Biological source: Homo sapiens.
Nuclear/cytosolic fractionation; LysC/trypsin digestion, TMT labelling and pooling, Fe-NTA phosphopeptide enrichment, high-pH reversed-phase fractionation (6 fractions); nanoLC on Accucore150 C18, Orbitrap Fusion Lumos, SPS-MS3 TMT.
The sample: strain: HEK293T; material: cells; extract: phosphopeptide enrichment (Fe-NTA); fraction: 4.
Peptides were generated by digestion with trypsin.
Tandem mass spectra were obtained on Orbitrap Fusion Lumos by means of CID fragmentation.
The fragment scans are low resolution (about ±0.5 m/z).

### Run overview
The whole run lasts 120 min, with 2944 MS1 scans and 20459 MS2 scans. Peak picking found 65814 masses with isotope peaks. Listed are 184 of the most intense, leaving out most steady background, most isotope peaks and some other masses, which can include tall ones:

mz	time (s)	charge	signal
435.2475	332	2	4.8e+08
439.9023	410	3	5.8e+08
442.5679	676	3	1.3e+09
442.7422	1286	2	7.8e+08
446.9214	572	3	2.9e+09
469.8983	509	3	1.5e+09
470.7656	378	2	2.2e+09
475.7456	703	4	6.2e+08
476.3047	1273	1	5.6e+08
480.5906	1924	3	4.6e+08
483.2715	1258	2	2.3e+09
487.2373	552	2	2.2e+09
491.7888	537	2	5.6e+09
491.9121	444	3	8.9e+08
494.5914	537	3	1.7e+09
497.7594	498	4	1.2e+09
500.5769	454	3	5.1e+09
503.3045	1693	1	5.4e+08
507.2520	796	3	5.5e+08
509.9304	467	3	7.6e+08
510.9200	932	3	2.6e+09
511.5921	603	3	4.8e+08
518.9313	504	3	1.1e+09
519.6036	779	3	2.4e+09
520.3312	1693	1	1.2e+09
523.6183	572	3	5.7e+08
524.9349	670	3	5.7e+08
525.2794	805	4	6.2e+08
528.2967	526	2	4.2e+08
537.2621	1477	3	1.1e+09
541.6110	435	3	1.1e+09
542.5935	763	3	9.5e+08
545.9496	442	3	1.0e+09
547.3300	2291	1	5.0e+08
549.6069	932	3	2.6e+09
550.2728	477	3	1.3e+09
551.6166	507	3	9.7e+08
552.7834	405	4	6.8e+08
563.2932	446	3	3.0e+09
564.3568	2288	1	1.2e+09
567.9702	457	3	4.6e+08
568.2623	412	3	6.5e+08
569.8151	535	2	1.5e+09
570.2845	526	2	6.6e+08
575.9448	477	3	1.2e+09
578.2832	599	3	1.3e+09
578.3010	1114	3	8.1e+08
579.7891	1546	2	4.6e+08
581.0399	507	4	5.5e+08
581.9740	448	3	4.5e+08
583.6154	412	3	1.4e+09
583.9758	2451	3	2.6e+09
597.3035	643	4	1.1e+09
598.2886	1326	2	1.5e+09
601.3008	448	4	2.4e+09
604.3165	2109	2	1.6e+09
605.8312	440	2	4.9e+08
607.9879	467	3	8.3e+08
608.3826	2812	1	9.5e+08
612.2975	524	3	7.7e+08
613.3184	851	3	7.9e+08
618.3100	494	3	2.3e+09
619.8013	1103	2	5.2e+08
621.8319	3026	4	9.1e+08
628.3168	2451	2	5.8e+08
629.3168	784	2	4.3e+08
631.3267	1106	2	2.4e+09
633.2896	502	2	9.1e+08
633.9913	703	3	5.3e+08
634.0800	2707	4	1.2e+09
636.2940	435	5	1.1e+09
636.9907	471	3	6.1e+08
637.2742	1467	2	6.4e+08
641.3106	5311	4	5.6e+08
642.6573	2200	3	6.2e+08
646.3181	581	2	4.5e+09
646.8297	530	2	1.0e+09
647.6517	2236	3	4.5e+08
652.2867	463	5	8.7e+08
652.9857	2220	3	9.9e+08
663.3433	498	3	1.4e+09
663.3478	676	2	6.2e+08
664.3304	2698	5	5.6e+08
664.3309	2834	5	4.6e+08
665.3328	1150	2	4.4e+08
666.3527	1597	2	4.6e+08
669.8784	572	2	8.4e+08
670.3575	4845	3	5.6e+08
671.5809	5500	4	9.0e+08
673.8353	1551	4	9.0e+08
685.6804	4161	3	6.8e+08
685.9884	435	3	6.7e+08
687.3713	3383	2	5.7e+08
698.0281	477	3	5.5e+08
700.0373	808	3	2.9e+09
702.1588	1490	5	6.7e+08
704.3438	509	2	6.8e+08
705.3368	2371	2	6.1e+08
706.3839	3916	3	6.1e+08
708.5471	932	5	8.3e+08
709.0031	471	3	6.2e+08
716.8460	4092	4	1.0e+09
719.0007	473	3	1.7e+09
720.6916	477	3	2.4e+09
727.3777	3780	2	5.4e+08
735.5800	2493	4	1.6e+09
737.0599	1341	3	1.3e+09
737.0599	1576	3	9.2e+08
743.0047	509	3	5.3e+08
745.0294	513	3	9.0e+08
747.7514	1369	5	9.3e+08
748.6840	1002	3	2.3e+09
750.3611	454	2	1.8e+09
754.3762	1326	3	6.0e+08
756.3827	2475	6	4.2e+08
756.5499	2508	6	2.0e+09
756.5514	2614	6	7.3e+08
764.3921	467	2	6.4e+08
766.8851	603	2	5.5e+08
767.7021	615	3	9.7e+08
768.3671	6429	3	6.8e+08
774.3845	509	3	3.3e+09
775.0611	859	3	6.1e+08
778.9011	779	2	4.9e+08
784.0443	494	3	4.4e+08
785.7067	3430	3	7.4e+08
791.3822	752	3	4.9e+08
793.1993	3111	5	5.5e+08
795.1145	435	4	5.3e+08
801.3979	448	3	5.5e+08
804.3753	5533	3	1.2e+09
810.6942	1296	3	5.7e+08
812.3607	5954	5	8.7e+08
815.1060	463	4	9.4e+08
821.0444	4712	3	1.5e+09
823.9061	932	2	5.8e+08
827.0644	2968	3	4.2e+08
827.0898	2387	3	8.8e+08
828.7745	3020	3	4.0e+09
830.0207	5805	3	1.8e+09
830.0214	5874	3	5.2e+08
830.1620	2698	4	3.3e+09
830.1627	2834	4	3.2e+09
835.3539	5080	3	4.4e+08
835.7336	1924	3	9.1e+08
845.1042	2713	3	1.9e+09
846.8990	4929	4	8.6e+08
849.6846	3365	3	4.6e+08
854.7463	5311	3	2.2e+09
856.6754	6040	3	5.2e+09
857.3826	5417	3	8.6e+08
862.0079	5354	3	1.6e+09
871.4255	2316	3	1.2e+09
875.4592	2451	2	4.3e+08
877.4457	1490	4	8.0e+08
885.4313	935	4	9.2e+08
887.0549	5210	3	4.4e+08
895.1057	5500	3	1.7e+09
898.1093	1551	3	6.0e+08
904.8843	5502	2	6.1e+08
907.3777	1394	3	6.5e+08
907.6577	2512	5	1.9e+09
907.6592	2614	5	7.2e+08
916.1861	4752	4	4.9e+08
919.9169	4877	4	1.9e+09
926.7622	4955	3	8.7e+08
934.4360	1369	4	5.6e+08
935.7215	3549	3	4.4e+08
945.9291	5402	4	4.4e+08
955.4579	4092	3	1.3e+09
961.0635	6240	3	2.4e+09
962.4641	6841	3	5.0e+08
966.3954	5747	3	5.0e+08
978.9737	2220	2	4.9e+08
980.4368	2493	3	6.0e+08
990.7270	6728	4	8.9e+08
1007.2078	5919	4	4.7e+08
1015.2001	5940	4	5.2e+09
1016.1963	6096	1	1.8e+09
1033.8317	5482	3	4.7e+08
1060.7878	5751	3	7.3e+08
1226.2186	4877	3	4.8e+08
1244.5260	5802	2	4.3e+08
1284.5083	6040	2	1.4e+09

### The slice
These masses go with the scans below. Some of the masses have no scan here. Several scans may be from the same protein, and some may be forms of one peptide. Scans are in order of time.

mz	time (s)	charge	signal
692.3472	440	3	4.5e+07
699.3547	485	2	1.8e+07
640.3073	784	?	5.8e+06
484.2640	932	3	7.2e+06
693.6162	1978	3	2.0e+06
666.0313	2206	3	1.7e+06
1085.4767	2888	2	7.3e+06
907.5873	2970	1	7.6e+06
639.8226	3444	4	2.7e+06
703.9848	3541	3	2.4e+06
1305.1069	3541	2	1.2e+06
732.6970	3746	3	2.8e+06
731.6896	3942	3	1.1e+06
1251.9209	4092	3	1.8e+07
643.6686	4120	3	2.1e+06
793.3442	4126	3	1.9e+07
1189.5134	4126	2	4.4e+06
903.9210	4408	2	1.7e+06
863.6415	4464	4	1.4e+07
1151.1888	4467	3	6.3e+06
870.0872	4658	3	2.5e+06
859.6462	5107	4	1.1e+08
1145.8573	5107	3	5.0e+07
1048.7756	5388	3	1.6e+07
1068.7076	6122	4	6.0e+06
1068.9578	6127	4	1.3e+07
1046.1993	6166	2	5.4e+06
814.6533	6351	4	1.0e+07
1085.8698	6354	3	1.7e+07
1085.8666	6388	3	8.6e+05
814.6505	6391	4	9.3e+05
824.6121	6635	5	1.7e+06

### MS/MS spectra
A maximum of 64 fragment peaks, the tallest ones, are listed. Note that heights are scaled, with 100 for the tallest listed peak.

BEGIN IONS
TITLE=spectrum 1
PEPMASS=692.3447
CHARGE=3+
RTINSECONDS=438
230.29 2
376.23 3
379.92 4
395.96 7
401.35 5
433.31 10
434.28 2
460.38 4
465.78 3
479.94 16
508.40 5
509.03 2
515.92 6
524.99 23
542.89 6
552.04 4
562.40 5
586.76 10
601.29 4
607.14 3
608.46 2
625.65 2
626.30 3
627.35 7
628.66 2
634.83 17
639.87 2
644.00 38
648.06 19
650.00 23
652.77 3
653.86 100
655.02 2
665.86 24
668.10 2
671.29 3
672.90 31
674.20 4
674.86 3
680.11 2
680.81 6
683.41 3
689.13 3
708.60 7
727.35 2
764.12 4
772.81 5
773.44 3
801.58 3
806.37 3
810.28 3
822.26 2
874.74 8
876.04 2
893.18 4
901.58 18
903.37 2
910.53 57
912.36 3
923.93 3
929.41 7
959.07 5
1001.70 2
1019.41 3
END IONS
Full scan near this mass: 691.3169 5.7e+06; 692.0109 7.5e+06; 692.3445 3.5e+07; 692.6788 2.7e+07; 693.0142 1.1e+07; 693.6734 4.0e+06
Likeliest peptide: (+229.16)-K(+229.16)GNAEGS(+79.97)SDEEGK(+229.16) [0.75] / (+229.16)-K(+229.16)GNAEGSS(+79.97)DEEGK(+229.16) [0.25]
These differ only in where the modification sits.
From: Hepatoma-derived growth factor (HDGF, P51858)
What each peak is (top candidate): {"376.23": "y1", "433.31": "y2", "562.40": "y3", "806.37": "y5", "479.94": "b5++", "508.40": "b6++", "1019.41": "y8-H3PO4", "542.89": "b7-H3PO4++", "586.76": "b8-H3PO4++", "644.00": "b9-H3PO4++", "708.60": "b10-H3PO4++", "772.81": "b11-H3PO4++", "434.28": "y2 M+1"}

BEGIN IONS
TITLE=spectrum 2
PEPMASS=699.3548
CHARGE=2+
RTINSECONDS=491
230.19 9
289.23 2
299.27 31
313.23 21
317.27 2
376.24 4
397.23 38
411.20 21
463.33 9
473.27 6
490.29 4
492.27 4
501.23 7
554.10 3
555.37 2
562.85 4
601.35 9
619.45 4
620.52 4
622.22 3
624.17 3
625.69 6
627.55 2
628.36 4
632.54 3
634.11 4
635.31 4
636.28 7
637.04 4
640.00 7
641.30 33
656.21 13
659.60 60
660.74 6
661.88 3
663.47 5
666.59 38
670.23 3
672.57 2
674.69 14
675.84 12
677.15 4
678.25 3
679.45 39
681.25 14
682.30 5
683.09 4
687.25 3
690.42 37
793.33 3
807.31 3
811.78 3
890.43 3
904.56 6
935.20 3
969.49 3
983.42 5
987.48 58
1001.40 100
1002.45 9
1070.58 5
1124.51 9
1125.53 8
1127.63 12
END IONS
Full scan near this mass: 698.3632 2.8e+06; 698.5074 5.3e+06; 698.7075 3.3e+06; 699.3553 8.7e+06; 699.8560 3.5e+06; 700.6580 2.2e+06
Likeliest peptide: (+229.16)-S(+79.97)PPSTENK(+229.16) [0.99]
From: UPF0547 protein C16orf87 (C16orf87, Q6PH81)
What each peak is: {"376.24": "y1", "490.29": "y2", "619.45": "y3", "807.31": "y5", "904.56": "y6", "1001.40": "y7", "397.23": "b1", "473.27": "y2-NH3", "601.35": "y3-H2O", "681.25": "b5-H3PO4", "890.43": "b6-H2O", "690.42": "prec-H2O++", "682.30": "b5-H3PO4 M+1", "1002.45": "y7 M+1"}

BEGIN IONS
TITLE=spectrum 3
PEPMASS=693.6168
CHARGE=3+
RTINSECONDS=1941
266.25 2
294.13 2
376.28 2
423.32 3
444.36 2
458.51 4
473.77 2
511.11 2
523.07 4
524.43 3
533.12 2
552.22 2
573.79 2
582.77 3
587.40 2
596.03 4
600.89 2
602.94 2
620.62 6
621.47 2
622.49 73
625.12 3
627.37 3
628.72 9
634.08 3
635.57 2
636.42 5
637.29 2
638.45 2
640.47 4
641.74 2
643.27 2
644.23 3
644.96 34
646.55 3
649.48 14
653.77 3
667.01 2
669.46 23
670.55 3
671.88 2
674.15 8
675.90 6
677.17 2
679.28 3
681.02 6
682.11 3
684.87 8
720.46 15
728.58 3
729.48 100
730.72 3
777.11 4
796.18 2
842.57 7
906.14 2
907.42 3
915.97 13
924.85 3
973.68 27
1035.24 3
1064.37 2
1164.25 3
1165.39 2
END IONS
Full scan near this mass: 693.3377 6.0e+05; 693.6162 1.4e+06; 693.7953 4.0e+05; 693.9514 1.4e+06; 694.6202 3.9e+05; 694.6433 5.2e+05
Likeliest peptide: (+229.16)-S(+79.97)PQPPVEEEDEHFDD [0.99]
From: Heterogeneous nuclear ribonucleoprotein U (HNRNPU, Q00839)
What each peak is: {"1035.24": "y8", "1164.25": "y9", "582.77": "y9++", "681.02": "y11++", "729.48": "y12++", "622.49": "b3", "915.97": "b13++", "973.68": "b14++", "644.23": "y5-H2O", "720.46": "y12-H2O++", "524.43": "b3-H3PO4", "1165.39": "y9 M+1"}

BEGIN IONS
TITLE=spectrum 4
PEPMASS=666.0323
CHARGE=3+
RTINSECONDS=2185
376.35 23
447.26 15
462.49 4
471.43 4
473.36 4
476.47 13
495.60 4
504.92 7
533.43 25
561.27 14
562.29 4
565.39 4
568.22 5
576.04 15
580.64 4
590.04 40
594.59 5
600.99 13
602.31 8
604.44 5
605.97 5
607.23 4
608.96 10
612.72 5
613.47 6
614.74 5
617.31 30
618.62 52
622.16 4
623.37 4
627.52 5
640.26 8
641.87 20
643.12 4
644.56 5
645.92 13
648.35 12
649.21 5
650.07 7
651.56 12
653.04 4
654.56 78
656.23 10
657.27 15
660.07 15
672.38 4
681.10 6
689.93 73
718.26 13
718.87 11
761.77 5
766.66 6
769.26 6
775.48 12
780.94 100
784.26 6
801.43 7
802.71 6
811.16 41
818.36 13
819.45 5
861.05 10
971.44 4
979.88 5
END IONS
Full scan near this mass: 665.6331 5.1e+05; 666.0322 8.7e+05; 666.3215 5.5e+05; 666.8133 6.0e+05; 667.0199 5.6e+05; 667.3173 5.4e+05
Likeliest peptide: (+229.16)-AAVGQES(-18.01)PGGLEAGNAK(+229.16) [0.35] / none of these [0.65]
From: Sister chromatid cohesion protein PDS5 homolog A (PDS5A, Q29RF7), if the peptide is right
What each peak is: {"376.35": "y1", "447.26": "y2", "561.27": "y3", "618.62": "y4", "818.36": "y6", "656.23": "b5", "476.47": "b8++", "533.43": "b10++", "590.04": "b11++", "654.56": "b12++", "689.93": "b13++", "718.26": "b14++", "775.48": "b15++", "811.16": "b16++", "672.38": "y5-NH3", "660.07": "prec-H2O+++", "562.29": "y3 M+1", "819.45": "y6 M+1"}

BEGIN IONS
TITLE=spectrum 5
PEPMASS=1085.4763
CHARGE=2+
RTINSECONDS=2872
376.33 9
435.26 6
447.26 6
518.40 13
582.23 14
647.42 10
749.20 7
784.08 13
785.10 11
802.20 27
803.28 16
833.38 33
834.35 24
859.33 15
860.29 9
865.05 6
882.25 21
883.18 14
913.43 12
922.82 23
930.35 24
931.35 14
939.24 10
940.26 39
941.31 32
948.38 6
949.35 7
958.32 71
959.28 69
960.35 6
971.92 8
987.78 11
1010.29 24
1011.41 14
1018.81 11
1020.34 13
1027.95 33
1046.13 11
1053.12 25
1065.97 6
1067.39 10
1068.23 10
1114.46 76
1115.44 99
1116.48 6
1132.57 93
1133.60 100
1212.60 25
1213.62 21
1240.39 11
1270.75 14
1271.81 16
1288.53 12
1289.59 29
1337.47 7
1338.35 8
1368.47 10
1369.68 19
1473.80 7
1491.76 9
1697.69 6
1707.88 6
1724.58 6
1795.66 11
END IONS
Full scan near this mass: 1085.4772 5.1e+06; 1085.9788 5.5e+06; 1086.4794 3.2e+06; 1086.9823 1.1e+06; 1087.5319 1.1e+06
Likeliest peptide: (+42.01)-ADHSFSDGVPS(+79.97)DSVEAAK(+229.16) [0.75] / (+42.01)-ADHSFSDGVPSDS(+79.97)VEAAK(+229.16) [0.15]
These differ only in where the modification sits.
From: Nucleosome assembly protein 1-like 4 (NAP1L4, Q99733)
What each peak is (top candidate): {"376.33": "y1", "447.26": "y2", "518.40": "y3", "647.42": "y4", "833.38": "y6", "948.38": "y7", "1115.44": "y8", "1212.60": "y9", "1368.47": "y11", "971.92": "y16++", "802.20": "b7", "958.32": "b9", "1337.47": "b12", "1114.46": "y9-H3PO4", "1270.75": "y11-H3PO4", "435.26": "b4-H2O", "582.23": "b5-H2O", "784.08": "b7-H2O", "940.26": "b9-H2O", "859.33": "b8 or y14++", "930.35": "a9 or y7-H2O", "803.28": "b7 M+1", "1116.48": "y8 M+1"}

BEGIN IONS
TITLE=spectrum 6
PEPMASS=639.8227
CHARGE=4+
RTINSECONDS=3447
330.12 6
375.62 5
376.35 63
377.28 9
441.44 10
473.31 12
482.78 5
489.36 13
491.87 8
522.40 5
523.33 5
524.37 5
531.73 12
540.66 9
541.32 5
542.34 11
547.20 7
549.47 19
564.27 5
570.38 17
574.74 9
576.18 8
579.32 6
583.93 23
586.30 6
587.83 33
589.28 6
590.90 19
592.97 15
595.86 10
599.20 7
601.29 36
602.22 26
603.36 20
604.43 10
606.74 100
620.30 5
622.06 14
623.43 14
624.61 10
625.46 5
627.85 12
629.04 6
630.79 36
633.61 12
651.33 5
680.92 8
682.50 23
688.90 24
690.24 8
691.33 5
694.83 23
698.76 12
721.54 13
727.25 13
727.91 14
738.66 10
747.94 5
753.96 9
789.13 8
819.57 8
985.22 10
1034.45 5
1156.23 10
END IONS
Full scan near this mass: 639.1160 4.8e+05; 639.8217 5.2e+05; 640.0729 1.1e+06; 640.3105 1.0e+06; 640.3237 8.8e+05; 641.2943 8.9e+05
Likeliest peptide: (+229.16)-TAS(+79.97)QGPQTDSVIQNSENIK(+229.16) selected as M+1 [0.75] / (+229.16)-T(+79.97)ASQGPQTDSVIQNSENIK(+229.16) selected as M+1 [0.15]
These differ only in where the modification sits.
From: Isoform 2 of Rho guanine nucleotide exchange factor 12 (ARHGEF12, Q9NZN5-2) (or a close relative)
What each peak is (top candidate): {"376.35": "y1", "489.36": "y2", "819.57": "y5", "587.83": "y8++", "680.92": "y10++", "738.66": "y11++", "789.13": "y12++", "747.94": "b12++", "586.30": "y3-NH3", "599.20": "b4-H3PO4", "549.47": "b9-H3PO4++", "589.28": "b9-H2O++", "592.97": "b10-H3PO4++", "682.50": "b11-H2O++", "698.76": "b12-H3PO4++", "541.32": "a3", "985.22": "b17-H3PO4++ or y16-H2O++", "377.28": "y1 M+1"}

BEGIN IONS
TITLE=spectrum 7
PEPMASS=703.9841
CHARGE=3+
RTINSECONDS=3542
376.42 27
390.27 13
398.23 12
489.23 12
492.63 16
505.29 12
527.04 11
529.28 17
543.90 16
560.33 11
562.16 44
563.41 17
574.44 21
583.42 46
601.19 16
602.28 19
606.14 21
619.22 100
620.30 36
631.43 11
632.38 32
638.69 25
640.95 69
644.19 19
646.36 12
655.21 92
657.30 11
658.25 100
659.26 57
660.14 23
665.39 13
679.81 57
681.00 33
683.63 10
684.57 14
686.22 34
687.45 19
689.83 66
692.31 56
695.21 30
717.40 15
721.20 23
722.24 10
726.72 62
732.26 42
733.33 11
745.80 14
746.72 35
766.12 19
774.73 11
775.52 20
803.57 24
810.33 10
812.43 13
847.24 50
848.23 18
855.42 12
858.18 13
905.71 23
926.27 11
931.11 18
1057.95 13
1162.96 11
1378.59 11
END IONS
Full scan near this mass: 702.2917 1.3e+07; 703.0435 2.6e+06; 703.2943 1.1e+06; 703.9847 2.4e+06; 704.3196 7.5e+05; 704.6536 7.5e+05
Likeliest peptide: (+229.16)-PAMEPGNGS(+79.97)LDLGGDSAGR [0.99]
From: Heterogeneous nuclear ribonucleoprotein U (HNRNPU, Q00839)
What each peak is: {"390.27": "y4", "505.29": "y5", "562.16": "y6", "619.22": "y7", "732.26": "y8", "847.24": "y9", "726.72": "y15++", "398.23": "b2", "529.28": "b3", "658.25": "b4", "812.43": "b6", "926.27": "b7", "632.38": "b10++", "1378.59": "b11", "689.83": "b11++", "746.72": "b12++", "774.73": "b13++", "803.57": "b14++", "543.90": "y12-H3PO4++", "583.42": "b10-H3PO4++", "640.95": "b11-H3PO4++", "855.42": "b16-H3PO4++", "601.19": "y7-H2O or y13-H3PO4++", "620.30": "y7 M+1", "659.26": "b4 M+1", "733.33": "y8 M+1", "848.23": "y9 M+1"}

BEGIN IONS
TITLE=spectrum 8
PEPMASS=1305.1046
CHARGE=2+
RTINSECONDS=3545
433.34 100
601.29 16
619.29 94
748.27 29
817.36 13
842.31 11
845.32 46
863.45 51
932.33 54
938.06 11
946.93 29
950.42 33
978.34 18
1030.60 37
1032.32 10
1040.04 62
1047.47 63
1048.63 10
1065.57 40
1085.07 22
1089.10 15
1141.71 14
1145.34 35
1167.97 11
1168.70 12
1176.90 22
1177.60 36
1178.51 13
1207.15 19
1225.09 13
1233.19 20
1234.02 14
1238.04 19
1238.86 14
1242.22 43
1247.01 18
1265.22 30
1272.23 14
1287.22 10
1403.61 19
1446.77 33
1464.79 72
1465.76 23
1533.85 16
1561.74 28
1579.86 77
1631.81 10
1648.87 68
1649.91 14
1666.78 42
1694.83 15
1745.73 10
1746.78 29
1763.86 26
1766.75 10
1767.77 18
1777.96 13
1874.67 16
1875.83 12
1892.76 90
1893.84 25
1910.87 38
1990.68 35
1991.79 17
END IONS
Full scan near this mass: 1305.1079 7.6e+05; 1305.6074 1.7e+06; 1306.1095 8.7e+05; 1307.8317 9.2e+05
Likeliest peptide: (+229.16)-LFEES(+79.97)DDK(+229.16)EDEDADGK(+229.16) [0.99]
From: 17S U2 SnRNP complex component HTATSF1 (HTATSF1, O43719)
What each peak is: {"433.34": "y2", "863.45": "y6", "978.34": "y7", "1464.79": "y9", "1579.86": "y10", "1694.83": "y11", "1990.68": "y13", "748.27": "b4", "1030.60": "b6", "1145.34": "b7", "1631.81": "b9", "1746.78": "b10", "1089.10": "b14++", "1561.74": "y10-H2O", "1763.86": "y12-H3PO4", "1085.07": "y15-H3PO4++", "817.36": "b5-H3PO4", "932.33": "b6-H3PO4", "1047.47": "b7-H3PO4", "1533.85": "b9-H3PO4", "1648.87": "b10-H3PO4", "1777.96": "b11-H3PO4", "1040.04": "b14-H3PO4++", "601.29": "b3-H2O or y4-H2O", "619.29": "y4 or b3", "946.93": "b12-H3PO4++ or y13-H3PO4++", "1892.76": "y13-H3PO4 or b12-H3PO4", "1048.63": "b7-H3PO4 M+1", "1465.76": "y9 M+1", "1649.91": "b10-H3PO4 M+1", "1991.79": "y13 M+1"}

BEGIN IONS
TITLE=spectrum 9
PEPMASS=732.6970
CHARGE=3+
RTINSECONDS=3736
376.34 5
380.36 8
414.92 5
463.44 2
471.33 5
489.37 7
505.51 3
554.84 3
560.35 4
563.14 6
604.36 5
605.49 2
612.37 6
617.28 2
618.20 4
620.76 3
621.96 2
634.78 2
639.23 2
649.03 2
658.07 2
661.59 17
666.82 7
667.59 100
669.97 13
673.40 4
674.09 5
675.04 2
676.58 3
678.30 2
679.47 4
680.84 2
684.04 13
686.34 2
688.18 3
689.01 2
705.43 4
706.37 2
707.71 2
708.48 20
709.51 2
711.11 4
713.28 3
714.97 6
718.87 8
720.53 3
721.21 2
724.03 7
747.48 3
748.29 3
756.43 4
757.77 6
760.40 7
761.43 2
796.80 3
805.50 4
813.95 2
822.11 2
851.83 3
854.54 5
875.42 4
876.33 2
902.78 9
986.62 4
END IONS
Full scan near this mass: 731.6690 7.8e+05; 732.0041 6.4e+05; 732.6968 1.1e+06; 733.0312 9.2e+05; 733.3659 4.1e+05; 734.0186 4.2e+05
Likeliest peptide: (+229.16)-GK(+229.16)DS(+79.97)LS(+79.97)DDGVDLK(+229.16) [0.98]
From: Tyrosine-protein kinase Lyn (LYN, P07948)
What each peak is: {"376.34": "y1", "489.37": "y2", "604.36": "y3", "760.40": "y5", "875.42": "y6", "661.59": "b7++", "718.87": "b8++", "796.80": "b10++", "414.92": "b4-H3PO4++", "554.84": "b6-H3PO4++", "612.37": "b7-H3PO4++", "669.97": "b8-H3PO4++", "805.50": "b11-H3PO4++", "605.49": "y3 M+1", "761.43": "y5 M+1", "876.33": "y6 M+1"}

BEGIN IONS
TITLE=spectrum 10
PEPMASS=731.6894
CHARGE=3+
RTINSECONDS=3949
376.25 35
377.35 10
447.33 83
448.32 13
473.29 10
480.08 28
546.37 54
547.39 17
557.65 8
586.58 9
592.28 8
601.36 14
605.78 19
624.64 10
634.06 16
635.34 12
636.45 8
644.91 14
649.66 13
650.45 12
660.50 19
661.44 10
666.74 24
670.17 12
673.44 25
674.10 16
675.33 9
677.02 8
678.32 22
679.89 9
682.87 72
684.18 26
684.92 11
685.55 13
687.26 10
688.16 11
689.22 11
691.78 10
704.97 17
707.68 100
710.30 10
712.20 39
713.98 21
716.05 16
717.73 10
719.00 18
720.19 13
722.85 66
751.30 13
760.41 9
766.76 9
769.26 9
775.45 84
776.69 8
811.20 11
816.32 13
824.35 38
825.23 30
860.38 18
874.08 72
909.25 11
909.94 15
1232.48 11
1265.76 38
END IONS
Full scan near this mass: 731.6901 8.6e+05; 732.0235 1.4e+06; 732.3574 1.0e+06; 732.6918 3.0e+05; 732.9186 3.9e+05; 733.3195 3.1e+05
Likeliest peptide: (+229.16)-SIGS(+79.97)AVDQGNES(+79.97)IVAK(+229.16) [0.75] / (+229.16)-S(+79.97)IGSAVDQGNES(+79.97)IVAK(+229.16) [0.10]
These differ only in where the modification sits.
From: Rac GTPase-activating protein 1 (RACGAP1, Q9H0H5)
What each peak is (top candidate): {"376.25": "y1", "447.33": "y2", "546.37": "y3", "685.55": "y10++", "874.08": "b14++", "635.34": "b11-H3PO4++", "719.00": "b12-H3PO4++", "775.45": "b13-H3PO4++", "860.38": "b15-H3PO4++", "824.35": "b6 or b13++", "377.35": "y1 M+1", "448.32": "y2 M+1", "547.39": "y3 M+1"}

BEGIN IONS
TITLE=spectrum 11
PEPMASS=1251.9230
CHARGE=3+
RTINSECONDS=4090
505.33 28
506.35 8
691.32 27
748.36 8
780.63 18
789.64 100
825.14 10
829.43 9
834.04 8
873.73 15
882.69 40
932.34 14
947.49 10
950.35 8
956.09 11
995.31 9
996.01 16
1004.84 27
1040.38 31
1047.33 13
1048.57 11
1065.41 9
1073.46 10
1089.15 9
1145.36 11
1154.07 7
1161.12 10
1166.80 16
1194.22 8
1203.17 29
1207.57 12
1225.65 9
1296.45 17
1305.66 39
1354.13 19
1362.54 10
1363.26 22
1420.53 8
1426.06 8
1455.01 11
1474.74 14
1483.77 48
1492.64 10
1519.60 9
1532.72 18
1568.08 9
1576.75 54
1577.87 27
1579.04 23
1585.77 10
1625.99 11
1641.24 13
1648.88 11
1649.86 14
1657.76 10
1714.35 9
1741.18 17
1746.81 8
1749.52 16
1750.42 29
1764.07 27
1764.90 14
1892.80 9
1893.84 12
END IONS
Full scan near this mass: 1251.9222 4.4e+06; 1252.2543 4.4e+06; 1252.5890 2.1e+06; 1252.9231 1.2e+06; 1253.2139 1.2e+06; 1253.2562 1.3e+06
Compared with scan 8, the neutral mass is about 1144.55 Da heavier. The peaks in common include that scan's b4, b7 and b10.
Likeliest peptide: (+229.16)-LFEES(+79.97)DDK(+229.16)EDEDADGK(+229.16)EVEDADEK(+229.16) [0.99]
From: 17S U2 SnRNP complex component HTATSF1 (HTATSF1, O43719)
What each peak is: {"505.33": "y2", "691.32": "y4", "789.64": "y10++", "1764.07": "y12", "882.69": "y12++", "1004.84": "y14++", "1362.54": "y18++", "1420.53": "y19++", "748.36": "b4", "1145.36": "b7", "1746.81": "b10", "932.34": "b6-H3PO4", "1648.88": "b10-H3PO4", "825.14": "b10-H3PO4++", "1892.80": "b12-H3PO4", "1040.38": "b14-H3PO4++", "1426.06": "b19-H3PO4++", "1089.15": "b14++ or y22+++", "1296.45": "b16++ or y17-H2O++", "1474.74": "b19++ or a8", "1568.08": "b21++ or y21++", "506.35": "y2 M+1", "1649.86": "b10-H3PO4 M+1", "1764.90": "y12 M+1", "1893.84": "b12-H3PO4 M+1"}

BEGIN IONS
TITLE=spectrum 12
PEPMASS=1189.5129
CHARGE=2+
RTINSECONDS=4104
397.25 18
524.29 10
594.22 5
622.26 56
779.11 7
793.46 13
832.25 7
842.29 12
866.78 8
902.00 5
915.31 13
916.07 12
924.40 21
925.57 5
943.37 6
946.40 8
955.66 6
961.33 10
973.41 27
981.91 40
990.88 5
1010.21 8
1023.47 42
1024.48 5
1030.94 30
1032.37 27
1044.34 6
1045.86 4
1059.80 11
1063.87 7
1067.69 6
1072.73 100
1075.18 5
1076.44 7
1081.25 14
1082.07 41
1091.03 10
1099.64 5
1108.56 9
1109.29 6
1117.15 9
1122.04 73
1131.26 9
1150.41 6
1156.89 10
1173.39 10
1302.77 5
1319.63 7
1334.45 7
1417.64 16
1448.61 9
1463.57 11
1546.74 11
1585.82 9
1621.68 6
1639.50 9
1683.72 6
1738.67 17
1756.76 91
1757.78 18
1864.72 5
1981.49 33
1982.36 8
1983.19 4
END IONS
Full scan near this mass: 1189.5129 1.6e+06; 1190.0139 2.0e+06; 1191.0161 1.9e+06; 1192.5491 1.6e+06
Compared with scan 3, the neutral mass is about 299.18 Da heavier. The peaks in common include scan 3's b3 and b14++. Moved by the same mass: that scan's y8 to 1334.45 (y11 here), y9 to 1463.57 (y12 here).
Likeliest peptide: (+229.16)-S(+79.97)PQPPVEEEDEHFDDTVV [0.99]
From: Heterogeneous nuclear ribonucleoprotein U (HNRNPU, Q00839)
What each peak is: {"832.25": "y7", "961.33": "y8", "1076.44": "y9", "1334.45": "y11", "1463.57": "y12", "1756.76": "y15", "1981.49": "y17", "397.25": "b1", "622.26": "b3", "915.31": "b6", "1044.34": "b7", "1173.39": "b8", "1302.77": "b9", "1417.64": "b10", "1546.74": "b11", "1683.72": "b12", "842.29": "b12++", "973.41": "b14++", "1030.94": "b15++", "1131.26": "b17++", "943.37": "y8-H2O", "1738.67": "y15-H2O", "524.29": "b3-H3PO4", "946.40": "b7-H3PO4", "1319.63": "b10-H3PO4", "1448.61": "b11-H3PO4", "1585.82": "b12-H3PO4", "793.46": "b12-H3PO4++", "866.78": "b13-H3PO4++", "924.40": "b14-H3PO4++", "981.91": "b15-H3PO4++", "1032.37": "b16-H3PO4++", "1082.07": "b17-H3PO4++", "1122.04": "b17-H2O++", "1757.78": "y15 M+1", "1982.36": "y17 M+1"}

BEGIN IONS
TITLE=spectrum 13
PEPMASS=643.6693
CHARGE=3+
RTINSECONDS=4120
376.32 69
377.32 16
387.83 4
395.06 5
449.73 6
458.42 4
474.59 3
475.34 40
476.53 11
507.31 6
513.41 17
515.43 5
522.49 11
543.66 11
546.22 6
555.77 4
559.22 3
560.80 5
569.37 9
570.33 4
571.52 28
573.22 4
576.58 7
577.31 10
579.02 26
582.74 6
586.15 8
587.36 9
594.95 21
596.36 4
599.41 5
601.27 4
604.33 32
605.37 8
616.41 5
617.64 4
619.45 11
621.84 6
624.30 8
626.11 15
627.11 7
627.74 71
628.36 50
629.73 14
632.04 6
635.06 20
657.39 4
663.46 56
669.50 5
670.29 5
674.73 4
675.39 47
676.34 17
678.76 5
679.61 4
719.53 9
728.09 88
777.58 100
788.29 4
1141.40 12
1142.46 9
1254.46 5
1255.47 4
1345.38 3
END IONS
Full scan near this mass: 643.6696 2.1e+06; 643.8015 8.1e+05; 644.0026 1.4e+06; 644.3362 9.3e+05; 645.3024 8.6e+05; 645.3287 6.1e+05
Likeliest peptide: (+229.16)-DITT(+79.97)SADQIAEVK(+229.16) [0.50] / (+229.16)-DITTS(+79.97)ADQIAEVK(+229.16) [0.35] / (+229.16)-DIT(+79.97)TSADQIAEVK(+229.16) [0.10]
These differ only in where the modification sits.
From: Protein phosphatase Slingshot homolog 2 (SSH2, Q76I76)
What each peak is (top candidate): {"376.32": "y1", "475.34": "y2", "604.33": "y3", "675.39": "y4", "559.22": "b3", "1141.40": "b8", "571.52": "b8++", "1254.46": "b9", "627.74": "b9++", "663.46": "b10++", "728.09": "b11++", "777.58": "b12++", "587.36": "y3-NH3", "657.39": "y4-H2O", "522.49": "b8-H3PO4++", "579.02": "b9-H3PO4++", "678.76": "b11-H3PO4++", "377.32": "y1 M+1", "476.53": "y2 M+1", "605.37": "y3 M+1", "676.34": "y4 M+1", "1142.46": "b8 M+1", "1255.47": "b9 M+1"}

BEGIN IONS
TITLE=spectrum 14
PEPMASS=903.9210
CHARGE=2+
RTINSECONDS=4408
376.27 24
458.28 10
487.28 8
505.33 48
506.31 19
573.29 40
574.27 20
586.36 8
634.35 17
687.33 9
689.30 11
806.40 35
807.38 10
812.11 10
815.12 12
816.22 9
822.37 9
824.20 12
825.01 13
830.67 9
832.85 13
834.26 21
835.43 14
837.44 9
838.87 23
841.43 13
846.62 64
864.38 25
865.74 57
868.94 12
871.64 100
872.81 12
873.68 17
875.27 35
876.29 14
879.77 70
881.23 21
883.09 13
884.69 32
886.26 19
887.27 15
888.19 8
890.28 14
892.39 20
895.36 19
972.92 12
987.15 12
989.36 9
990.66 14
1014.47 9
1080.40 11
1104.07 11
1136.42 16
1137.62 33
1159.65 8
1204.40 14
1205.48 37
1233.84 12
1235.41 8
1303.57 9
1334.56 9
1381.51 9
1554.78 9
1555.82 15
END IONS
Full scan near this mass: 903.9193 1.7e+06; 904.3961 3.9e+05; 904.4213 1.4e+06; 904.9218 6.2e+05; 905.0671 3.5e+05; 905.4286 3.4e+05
Likeliest peptide: (+229.16)-VEDNFS(+79.97)WDEK(+229.16) [0.99]
From: Zinc finger protein 397 (ZNF397, Q8NF99)
What each peak is: {"376.27": "y1", "505.33": "y2", "806.40": "y4", "458.28": "b2", "573.29": "b3", "687.33": "b4", "834.26": "b5", "487.28": "y2-H2O or y5++", "506.31": "y2 M+1", "807.38": "y4 M+1", "835.43": "b5 M+1"}

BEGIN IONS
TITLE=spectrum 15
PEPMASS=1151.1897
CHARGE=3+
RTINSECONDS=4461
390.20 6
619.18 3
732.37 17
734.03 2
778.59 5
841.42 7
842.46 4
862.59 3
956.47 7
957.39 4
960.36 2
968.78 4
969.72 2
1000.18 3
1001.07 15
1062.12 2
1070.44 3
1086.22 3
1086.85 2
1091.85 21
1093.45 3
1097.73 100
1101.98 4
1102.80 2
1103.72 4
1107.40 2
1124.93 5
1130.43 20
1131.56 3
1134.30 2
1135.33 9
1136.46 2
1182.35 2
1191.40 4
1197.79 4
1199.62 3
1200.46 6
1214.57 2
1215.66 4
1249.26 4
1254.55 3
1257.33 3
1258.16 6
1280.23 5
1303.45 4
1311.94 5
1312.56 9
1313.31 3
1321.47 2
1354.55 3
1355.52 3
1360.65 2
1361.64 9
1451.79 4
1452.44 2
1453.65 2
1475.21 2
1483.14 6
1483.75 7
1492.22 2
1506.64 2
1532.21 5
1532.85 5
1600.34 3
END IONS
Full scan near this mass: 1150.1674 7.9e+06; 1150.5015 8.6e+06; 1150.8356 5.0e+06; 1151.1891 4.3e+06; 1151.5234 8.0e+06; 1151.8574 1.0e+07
Against scan 7, the neutral mass is about 1341.62 Da heavier. Shared peaks include that scan's y4, y7 and y8. Moved by the same mass, divided by the ion's charge: scan 7's b11++ to 1360.65 (b24++ here).
Likeliest peptide: (+229.16)-LQAALDDEEAGGRPAM(+15.99)EPGNGS(+79.97)LDLGGDSAGR [0.99]
From: Heterogeneous nuclear ribonucleoprotein U (HNRNPU, Q00839)
What each peak is: {"390.20": "y4", "619.18": "y7", "732.37": "y8", "960.36": "y10", "1355.52": "y14", "1452.44": "y15", "841.42": "b6", "956.47": "b7", "1214.57": "b9", "1360.65": "b24++", "1200.46": "y13-H3PO4", "1483.75": "y16-H3PO4", "1070.44": "y23-H3PO4++", "1135.33": "y24-H3PO4++", "1199.62": "y25-H3PO4++", "1311.94": "b24-H3PO4++", "842.46": "b6 M+1", "957.39": "b7 M+1"}

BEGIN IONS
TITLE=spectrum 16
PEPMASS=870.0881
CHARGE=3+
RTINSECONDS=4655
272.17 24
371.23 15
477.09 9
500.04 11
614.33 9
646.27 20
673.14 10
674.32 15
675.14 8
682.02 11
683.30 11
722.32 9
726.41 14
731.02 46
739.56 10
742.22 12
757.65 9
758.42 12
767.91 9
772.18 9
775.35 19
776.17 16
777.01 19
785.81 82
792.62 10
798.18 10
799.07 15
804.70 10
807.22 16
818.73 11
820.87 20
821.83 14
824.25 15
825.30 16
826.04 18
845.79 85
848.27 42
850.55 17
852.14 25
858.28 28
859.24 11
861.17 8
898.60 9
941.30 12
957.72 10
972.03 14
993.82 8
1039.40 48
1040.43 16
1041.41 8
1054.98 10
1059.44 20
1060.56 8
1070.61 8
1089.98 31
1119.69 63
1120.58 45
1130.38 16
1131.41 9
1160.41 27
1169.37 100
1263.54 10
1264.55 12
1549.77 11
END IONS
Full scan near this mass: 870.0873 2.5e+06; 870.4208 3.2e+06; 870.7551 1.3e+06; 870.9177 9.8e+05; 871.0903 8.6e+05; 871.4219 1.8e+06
Likeliest peptide: (+229.16)-MTAIS(+79.97)PEPQTLASTEQNEVPR [0.98]
From: Zinc finger protein 483 (ZNF483, Q8TF39)
What each peak is: {"272.17": "y2", "371.23": "y3", "614.33": "y5", "742.22": "y6", "1059.44": "y9", "1130.38": "y10", "673.14": "y12++", "785.81": "y14++", "898.60": "y16++", "646.27": "b4", "1039.40": "b7", "1264.55": "b9", "683.30": "b10++", "1549.77": "b12", "775.35": "b12++", "818.73": "b13++", "1054.98": "b17++", "1119.69": "b18++", "1169.37": "b19++", "674.32": "b10-H2O++", "731.02": "b11-H2O++", "726.41": "b12-H3PO4++", "820.87": "b14-H3PO4++", "1070.61": "b18-H3PO4++", "1040.43": "b7 M+1", "1060.56": "y9 M+1", "1131.41": "y10 M+1"}

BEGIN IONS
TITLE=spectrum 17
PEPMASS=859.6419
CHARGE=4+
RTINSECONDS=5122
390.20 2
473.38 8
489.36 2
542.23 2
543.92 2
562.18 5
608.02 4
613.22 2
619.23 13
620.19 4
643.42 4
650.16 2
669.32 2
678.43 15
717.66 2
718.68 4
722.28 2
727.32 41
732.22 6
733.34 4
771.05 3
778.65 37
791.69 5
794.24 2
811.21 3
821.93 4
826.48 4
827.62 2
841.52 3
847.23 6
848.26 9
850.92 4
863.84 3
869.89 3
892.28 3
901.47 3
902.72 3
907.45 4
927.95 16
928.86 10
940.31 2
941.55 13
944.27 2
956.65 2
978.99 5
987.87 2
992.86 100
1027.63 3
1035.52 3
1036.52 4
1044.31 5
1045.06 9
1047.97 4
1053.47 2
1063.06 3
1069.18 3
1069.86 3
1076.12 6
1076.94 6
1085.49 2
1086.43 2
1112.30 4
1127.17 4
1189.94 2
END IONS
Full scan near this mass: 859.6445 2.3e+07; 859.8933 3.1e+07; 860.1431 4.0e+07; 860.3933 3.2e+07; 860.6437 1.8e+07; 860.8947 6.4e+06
Relative to scan 15, the neutral mass is about 16.01 Da lighter. Shared peaks include scan 15's b6, y7 and y8.
Likeliest peptide: (+229.16)-LQAALDDEEAGGRPAMEPGNGS(+79.97)LDLGGDSAGR [0.99]
From: Heterogeneous nuclear ribonucleoprotein U (HNRNPU, Q00839)
What each peak is: {"562.18": "y6", "619.23": "y7", "732.22": "y8", "847.23": "y9", "678.43": "y14++", "1076.12": "y22++", "542.23": "b3", "613.22": "b4", "841.52": "b6", "1085.49": "b8", "778.65": "b13++", "927.95": "b16++", "992.86": "b17++", "848.26": "y17-NH3++ or y17-H2O++", "620.19": "y7 M+1", "733.34": "y8 M+1"}

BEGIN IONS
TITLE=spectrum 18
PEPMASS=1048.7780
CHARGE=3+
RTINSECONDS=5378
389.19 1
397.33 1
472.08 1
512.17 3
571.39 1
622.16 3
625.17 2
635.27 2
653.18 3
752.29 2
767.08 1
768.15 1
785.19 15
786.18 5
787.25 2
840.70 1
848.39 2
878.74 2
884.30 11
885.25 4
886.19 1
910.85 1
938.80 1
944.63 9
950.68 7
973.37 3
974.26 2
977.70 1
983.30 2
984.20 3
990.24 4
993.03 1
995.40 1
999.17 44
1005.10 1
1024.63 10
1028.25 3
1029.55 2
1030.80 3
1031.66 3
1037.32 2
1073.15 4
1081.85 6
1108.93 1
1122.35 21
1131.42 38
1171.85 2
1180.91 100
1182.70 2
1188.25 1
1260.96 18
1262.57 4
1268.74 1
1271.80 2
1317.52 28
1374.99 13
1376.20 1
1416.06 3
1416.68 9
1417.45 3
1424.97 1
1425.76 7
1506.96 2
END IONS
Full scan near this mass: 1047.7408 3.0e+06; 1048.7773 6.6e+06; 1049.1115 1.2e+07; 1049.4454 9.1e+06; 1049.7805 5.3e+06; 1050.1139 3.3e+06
Compared with scan 12, this peptide measures about 766.30 Da heavier. Shared peaks include that scan's b3, b14++ and b15++.
Likeliest peptide: (+229.16)-S(+79.97)PQPPVEEEDEHFDDTVVC(+57.02)LDTYN [0.98]
From: Heterogeneous nuclear ribonucleoprotein U (HNRNPU, Q00839)
What each peak is: {"512.17": "y4", "625.17": "y5", "785.19": "y6", "884.30": "y7", "983.30": "y8", "622.16": "b3", "973.37": "b14++", "1030.80": "b15++", "1180.91": "b18++", "1260.96": "b19++", "1416.06": "b22-H2O++", "1122.35": "b17-NH3++ or b17-H2O++", "1131.42": "b18-H3PO4++ or b17++", "1317.52": "b20++ or y22-NH3++", "1374.99": "y23++ or b21++", "786.18": "y6 M+1", "885.25": "y7 M+1"}

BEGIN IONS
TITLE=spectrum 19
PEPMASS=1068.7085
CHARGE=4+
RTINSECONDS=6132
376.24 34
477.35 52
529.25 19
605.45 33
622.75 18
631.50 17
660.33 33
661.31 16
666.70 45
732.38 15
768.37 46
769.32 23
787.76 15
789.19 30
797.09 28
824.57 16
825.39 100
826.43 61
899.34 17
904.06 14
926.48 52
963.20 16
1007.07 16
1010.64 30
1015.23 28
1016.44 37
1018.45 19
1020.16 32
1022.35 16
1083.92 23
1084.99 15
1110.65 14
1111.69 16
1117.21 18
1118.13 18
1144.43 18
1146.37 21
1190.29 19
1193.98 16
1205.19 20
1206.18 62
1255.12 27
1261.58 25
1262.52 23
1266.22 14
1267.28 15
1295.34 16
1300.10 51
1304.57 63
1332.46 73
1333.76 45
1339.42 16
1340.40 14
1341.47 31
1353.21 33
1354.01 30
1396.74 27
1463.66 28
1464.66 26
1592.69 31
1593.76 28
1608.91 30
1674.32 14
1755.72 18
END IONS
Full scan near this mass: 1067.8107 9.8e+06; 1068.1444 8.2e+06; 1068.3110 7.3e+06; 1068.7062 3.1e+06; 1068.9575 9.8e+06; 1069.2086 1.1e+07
Likeliest peptide: (+229.16)-GELMENDQDAMEYS(+79.97)S(+79.97)EEEEVDLQTALTGYQTK(+229.16) [0.35] / (+229.16)-GELMENDQDAMEYSS(+79.97)EEEEVDLQT(+79.97)ALTGYQTK(+229.16) [0.30] / (+229.16)-GELMENDQDAMEYS(+79.97)SEEEEVDLQT(+79.97)ALTGYQTK(+229.16) [0.25]
These differ only in where the modification sits.
From: Probable ATP-dependent RNA helicase DDX46 (DDX46, Q7L014)
What each peak is (top candidate): {"376.24": "y1", "477.35": "y2", "605.45": "y3", "768.37": "y4", "825.39": "y5", "926.48": "y6", "1110.65": "y8", "963.20": "y15++", "529.25": "b3", "660.33": "b4", "1018.45": "b7", "1146.37": "b8", "1261.58": "b9", "1332.46": "b10", "1463.66": "b11", "732.38": "b11++", "1592.69": "b12", "1755.72": "b13", "1353.21": "b20++", "661.31": "b4 M+1", "769.32": "y4 M+1", "826.43": "y5 M+1", "1262.52": "b9 M+1", "1464.66": "b11 M+1", "1593.76": "b12 M+1"}

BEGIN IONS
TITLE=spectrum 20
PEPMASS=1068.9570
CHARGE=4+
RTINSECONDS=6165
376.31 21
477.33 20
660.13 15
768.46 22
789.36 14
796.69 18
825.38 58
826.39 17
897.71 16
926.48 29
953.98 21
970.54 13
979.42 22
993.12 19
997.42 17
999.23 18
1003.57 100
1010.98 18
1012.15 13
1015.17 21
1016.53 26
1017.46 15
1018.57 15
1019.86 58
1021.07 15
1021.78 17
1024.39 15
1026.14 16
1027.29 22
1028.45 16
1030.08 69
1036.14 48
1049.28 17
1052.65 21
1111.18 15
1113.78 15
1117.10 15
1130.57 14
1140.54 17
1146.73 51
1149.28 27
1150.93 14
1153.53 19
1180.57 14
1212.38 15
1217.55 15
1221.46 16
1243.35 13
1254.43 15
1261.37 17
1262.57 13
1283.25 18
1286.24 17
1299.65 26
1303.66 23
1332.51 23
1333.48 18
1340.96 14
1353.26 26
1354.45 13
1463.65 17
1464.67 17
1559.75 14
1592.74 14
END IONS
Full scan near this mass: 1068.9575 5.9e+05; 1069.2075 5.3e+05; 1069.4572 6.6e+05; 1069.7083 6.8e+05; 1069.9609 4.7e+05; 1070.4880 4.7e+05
Likeliest peptide: (+229.16)-GELMENDQDAMEYS(+79.97)S(+79.97)EEEEVDLQTALTGYQTK(+229.16) selected as M+1 [0.40] / (+229.16)-GELMENDQDAMEYS(+79.97)SEEEEVDLQT(+79.97)ALTGYQTK(+229.16) selected as M+1 [0.15] / (+229.16)-GELMENDQDAMEYSS(+79.97)EEEEVDLQT(+79.97)ALTGYQTK(+229.16) selected as M+1 [0.15] / (+229.16)-GELMENDQDAMEY(+79.97)S(+79.97)SEEEEVDLQTALTGYQTK(+229.16) selected as M+1 [0.05] / none of these [0.25]
These differ only in where the modification sits.
From: Probable ATP-dependent RNA helicase DDX46 (DDX46, Q7L014), if the peptide is right
What each peak is (top candidate): {"376.31": "y1", "477.33": "y2", "768.46": "y4", "825.38": "y5", "926.48": "y6", "789.36": "b5", "1146.73": "b8", "1332.51": "b10", "1463.65": "b11", "1592.74": "b12", "1303.66": "b19++", "1353.26": "b20++", "1254.43": "b19-H3PO4++", "1018.57": "b7 or y16-H2O++", "826.39": "y5 M+1", "1333.48": "b10 M+1", "1464.67": "b11 M+1"}

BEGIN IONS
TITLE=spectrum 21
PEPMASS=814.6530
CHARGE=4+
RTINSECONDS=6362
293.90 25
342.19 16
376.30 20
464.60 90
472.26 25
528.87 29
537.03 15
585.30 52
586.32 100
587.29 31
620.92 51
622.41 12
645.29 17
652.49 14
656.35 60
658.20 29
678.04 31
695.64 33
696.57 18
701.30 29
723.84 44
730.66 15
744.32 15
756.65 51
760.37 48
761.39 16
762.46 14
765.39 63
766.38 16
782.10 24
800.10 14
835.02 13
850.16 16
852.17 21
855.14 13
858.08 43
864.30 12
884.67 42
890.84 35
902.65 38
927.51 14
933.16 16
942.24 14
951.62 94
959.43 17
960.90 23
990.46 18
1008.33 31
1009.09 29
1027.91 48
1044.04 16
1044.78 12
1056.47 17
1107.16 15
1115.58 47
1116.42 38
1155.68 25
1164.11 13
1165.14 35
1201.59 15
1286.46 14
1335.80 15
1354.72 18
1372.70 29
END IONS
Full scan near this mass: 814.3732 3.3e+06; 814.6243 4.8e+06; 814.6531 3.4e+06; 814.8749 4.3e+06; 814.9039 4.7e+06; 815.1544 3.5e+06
Likeliest peptide: (+229.16)-ELPSQASGGLANPPPVNLEDS(+79.97)LDEDLIR [0.90]
From: Ubinuclein-1 (UBN1, Q9NPG3)
What each peak is: {"645.29": "y5", "760.37": "y6", "1155.68": "y9", "951.62": "y16++", "1008.33": "y17++", "1044.04": "y18++", "472.26": "b2", "656.35": "b4", "1056.47": "b9", "1354.72": "b12", "902.65": "y16-H3PO4++ or y15++", "761.39": "y6 M+1"}

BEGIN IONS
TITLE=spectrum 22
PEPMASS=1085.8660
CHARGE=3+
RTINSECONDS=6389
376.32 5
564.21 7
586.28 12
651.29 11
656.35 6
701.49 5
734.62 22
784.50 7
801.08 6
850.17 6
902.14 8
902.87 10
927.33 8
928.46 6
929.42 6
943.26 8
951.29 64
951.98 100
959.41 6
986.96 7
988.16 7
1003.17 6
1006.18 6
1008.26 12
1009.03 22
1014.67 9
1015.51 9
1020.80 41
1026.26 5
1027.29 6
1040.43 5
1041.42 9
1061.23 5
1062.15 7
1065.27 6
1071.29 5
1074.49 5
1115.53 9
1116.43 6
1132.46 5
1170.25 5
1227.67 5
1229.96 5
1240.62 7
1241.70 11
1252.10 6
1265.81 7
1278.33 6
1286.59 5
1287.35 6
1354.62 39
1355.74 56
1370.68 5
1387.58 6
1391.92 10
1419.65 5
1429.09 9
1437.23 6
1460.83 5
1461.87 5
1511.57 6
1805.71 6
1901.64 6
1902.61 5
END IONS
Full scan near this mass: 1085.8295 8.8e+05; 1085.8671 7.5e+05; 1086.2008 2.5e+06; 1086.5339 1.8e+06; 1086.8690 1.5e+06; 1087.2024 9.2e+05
Same neutral mass as scan 21, in a different charge state and at about the same time. The peaks in common include scan 21's b4, b12, y16++ and y17++.
Likeliest peptide: (+229.16)-ELPSQASGGLANPPPVNLEDS(+79.97)LDEDLIR [0.90]
From: Ubinuclein-1 (UBN1, Q9NPG3)
What each peak is: {"1040.43": "y8", "1511.57": "y12", "902.87": "y15++", "951.29": "y16++", "1008.26": "y17++", "656.35": "b4", "784.50": "b5", "1240.62": "b11", "1354.62": "b12", "1370.68": "b24++", "959.41": "y17-H3PO4++", "1227.67": "y23-H2O++"}

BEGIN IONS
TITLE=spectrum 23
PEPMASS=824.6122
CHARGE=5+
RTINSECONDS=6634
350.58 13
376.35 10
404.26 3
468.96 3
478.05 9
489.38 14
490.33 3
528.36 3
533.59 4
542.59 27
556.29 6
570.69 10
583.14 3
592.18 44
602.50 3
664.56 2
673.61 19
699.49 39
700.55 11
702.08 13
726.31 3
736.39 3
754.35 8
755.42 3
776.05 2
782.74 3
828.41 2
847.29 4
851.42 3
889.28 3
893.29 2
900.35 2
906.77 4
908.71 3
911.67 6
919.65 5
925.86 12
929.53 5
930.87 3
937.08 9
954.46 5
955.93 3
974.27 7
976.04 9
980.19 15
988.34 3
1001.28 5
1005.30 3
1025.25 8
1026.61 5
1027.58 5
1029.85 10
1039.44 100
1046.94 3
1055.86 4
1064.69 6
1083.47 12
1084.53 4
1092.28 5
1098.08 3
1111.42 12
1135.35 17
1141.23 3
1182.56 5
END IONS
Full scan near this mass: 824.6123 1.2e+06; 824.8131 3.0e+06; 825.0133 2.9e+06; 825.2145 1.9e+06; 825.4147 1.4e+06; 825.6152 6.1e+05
Likeliest peptide: (+229.16)-YYPTAEEVYGPEVETIVQEEDT(+79.97)QPLTEPIIK(+229.16) [0.75] / (+229.16)-YYPTAEEVYGPEVET(+79.97)IVQEEDTQPLTEPIIK(+229.16) [0.20]
These differ only in where the modification sits.
From: 116 kDa U5 small nuclear ribonucleoprotein component (EFTUD2, Q15029)
What each peak is (top candidate): {"376.35": "y1", "489.38": "y2", "602.50": "y3", "699.49": "y4", "350.58": "y4++", "929.53": "y6", "570.69": "y8++", "556.29": "b2", "754.35": "b4", "954.46": "b6", "1083.47": "b7", "1182.56": "b8", "592.18": "b8++", "673.61": "b9++", "702.08": "b10++", "736.39": "b4-H2O", "528.36": "a2", "490.33": "y2 M+1", "700.55": "y4 M+1", "755.42": "b4 M+1", "1084.53": "b7 M+1"}

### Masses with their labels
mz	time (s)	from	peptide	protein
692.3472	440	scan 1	(+229.16)-K(+229.16)GNAEGS(+79.97)SDEEGK(+229.16) (site uncertain)	HDGF
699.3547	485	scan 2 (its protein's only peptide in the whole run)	(+229.16)-S(+79.97)PPSTENK(+229.16)	C16orf87 (rests on one peptide)
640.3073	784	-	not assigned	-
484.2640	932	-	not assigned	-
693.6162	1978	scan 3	(+229.16)-S(+79.97)PQPPVEEEDEHFDD	HNRNPU
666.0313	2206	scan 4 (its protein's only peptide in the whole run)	(+229.16)-AAVGQES(-18.01)PGGLEAGNAK(+229.16) (only a guess)	PDS5A, if the peptide is right (rests on one peptide)
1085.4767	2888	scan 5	(+42.01)-ADHSFSDGVPS(+79.97)DSVEAAK(+229.16) (site uncertain)	NAP1L4
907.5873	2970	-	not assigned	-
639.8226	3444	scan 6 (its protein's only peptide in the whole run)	(+229.16)-TAS(+79.97)QGPQTDSVIQNSENIK(+229.16) selected as M+1 (site uncertain)	ARHGEF12 (or a close relative) (rests on one peptide)
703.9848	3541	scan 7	(+229.16)-PAMEPGNGS(+79.97)LDLGGDSAGR	HNRNPU
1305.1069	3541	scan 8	(+229.16)-LFEES(+79.97)DDK(+229.16)EDEDADGK(+229.16)	HTATSF1
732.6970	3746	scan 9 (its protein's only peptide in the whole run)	(+229.16)-GK(+229.16)DS(+79.97)LS(+79.97)DDGVDLK(+229.16)	LYN (rests on one peptide)
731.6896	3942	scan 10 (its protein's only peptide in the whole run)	(+229.16)-SIGS(+79.97)AVDQGNES(+79.97)IVAK(+229.16) (site uncertain)	RACGAP1 (rests on one peptide)
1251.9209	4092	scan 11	(+229.16)-LFEES(+79.97)DDK(+229.16)EDEDADGK(+229.16)EVEDADEK(+229.16)	HTATSF1
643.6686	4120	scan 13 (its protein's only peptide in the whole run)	(+229.16)-DITT(+79.97)SADQIAEVK(+229.16) (site uncertain)	SSH2 (rests on one peptide)
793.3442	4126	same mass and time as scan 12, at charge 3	(+229.16)-S(+79.97)PQPPVEEEDEHFDDTVV	HNRNPU
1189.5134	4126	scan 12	(+229.16)-S(+79.97)PQPPVEEEDEHFDDTVV	HNRNPU
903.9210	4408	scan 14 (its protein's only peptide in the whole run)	(+229.16)-VEDNFS(+79.97)WDEK(+229.16)	ZNF397 (rests on one peptide)
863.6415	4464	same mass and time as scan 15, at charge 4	(+229.16)-LQAALDDEEAGGRPAM(+15.99)EPGNGS(+79.97)LDLGGDSAGR	HNRNPU
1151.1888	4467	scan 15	(+229.16)-LQAALDDEEAGGRPAM(+15.99)EPGNGS(+79.97)LDLGGDSAGR	HNRNPU
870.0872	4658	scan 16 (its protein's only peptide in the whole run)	(+229.16)-MTAIS(+79.97)PEPQTLASTEQNEVPR	ZNF483 (rests on one peptide)
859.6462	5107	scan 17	(+229.16)-LQAALDDEEAGGRPAMEPGNGS(+79.97)LDLGGDSAGR	HNRNPU
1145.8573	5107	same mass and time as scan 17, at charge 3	(+229.16)-LQAALDDEEAGGRPAMEPGNGS(+79.97)LDLGGDSAGR	HNRNPU
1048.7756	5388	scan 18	(+229.16)-S(+79.97)PQPPVEEEDEHFDDTVVC(+57.02)LDTYN	HNRNPU
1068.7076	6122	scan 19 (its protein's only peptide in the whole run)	(+229.16)-GELMENDQDAMEYS(+79.97)S(+79.97)EEEEVDLQTALTGYQTK(+229.16) (site uncertain)	DDX46 (rests on one peptide)
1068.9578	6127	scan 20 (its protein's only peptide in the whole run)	(+229.16)-GELMENDQDAMEYS(+79.97)S(+79.97)EEEEVDLQTALTGYQTK(+229.16) selected as M+1 (only a guess)	DDX46, if the peptide is right (rests on one peptide)
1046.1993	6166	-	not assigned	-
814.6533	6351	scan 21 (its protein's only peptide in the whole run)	(+229.16)-ELPSQASGGLANPPPVNLEDS(+79.97)LDEDLIR	UBN1 (rests on one peptide)
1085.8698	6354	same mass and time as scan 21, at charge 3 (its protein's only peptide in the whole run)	(+229.16)-ELPSQASGGLANPPPVNLEDS(+79.97)LDEDLIR	UBN1 (rests on one peptide)
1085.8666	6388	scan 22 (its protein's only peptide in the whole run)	(+229.16)-ELPSQASGGLANPPPVNLEDS(+79.97)LDEDLIR	UBN1 (rests on one peptide)
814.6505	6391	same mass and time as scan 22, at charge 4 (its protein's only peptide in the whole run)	(+229.16)-ELPSQASGGLANPPPVNLEDS(+79.97)LDEDLIR	UBN1 (rests on one peptide)
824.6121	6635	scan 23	(+229.16)-YYPTAEEVYGPEVETIVQEEDT(+79.97)QPLTEPIIK(+229.16) (site uncertain)	EFTUD2

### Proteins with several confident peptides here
- Scans 3, 7, 12, 15, 17 and 18: 5 peptides of Heterogeneous nuclear ribonucleoprotein U (HNRNPU, Q00839). These scans cover residues 38-69 and 271-294 of its 825 residues.
- Scans 8 and 11: 2 peptides of 17S U2 SnRNP complex component HTATSF1 (HTATSF1, O43719). These scans cover residues 672-695 of its 755 residues.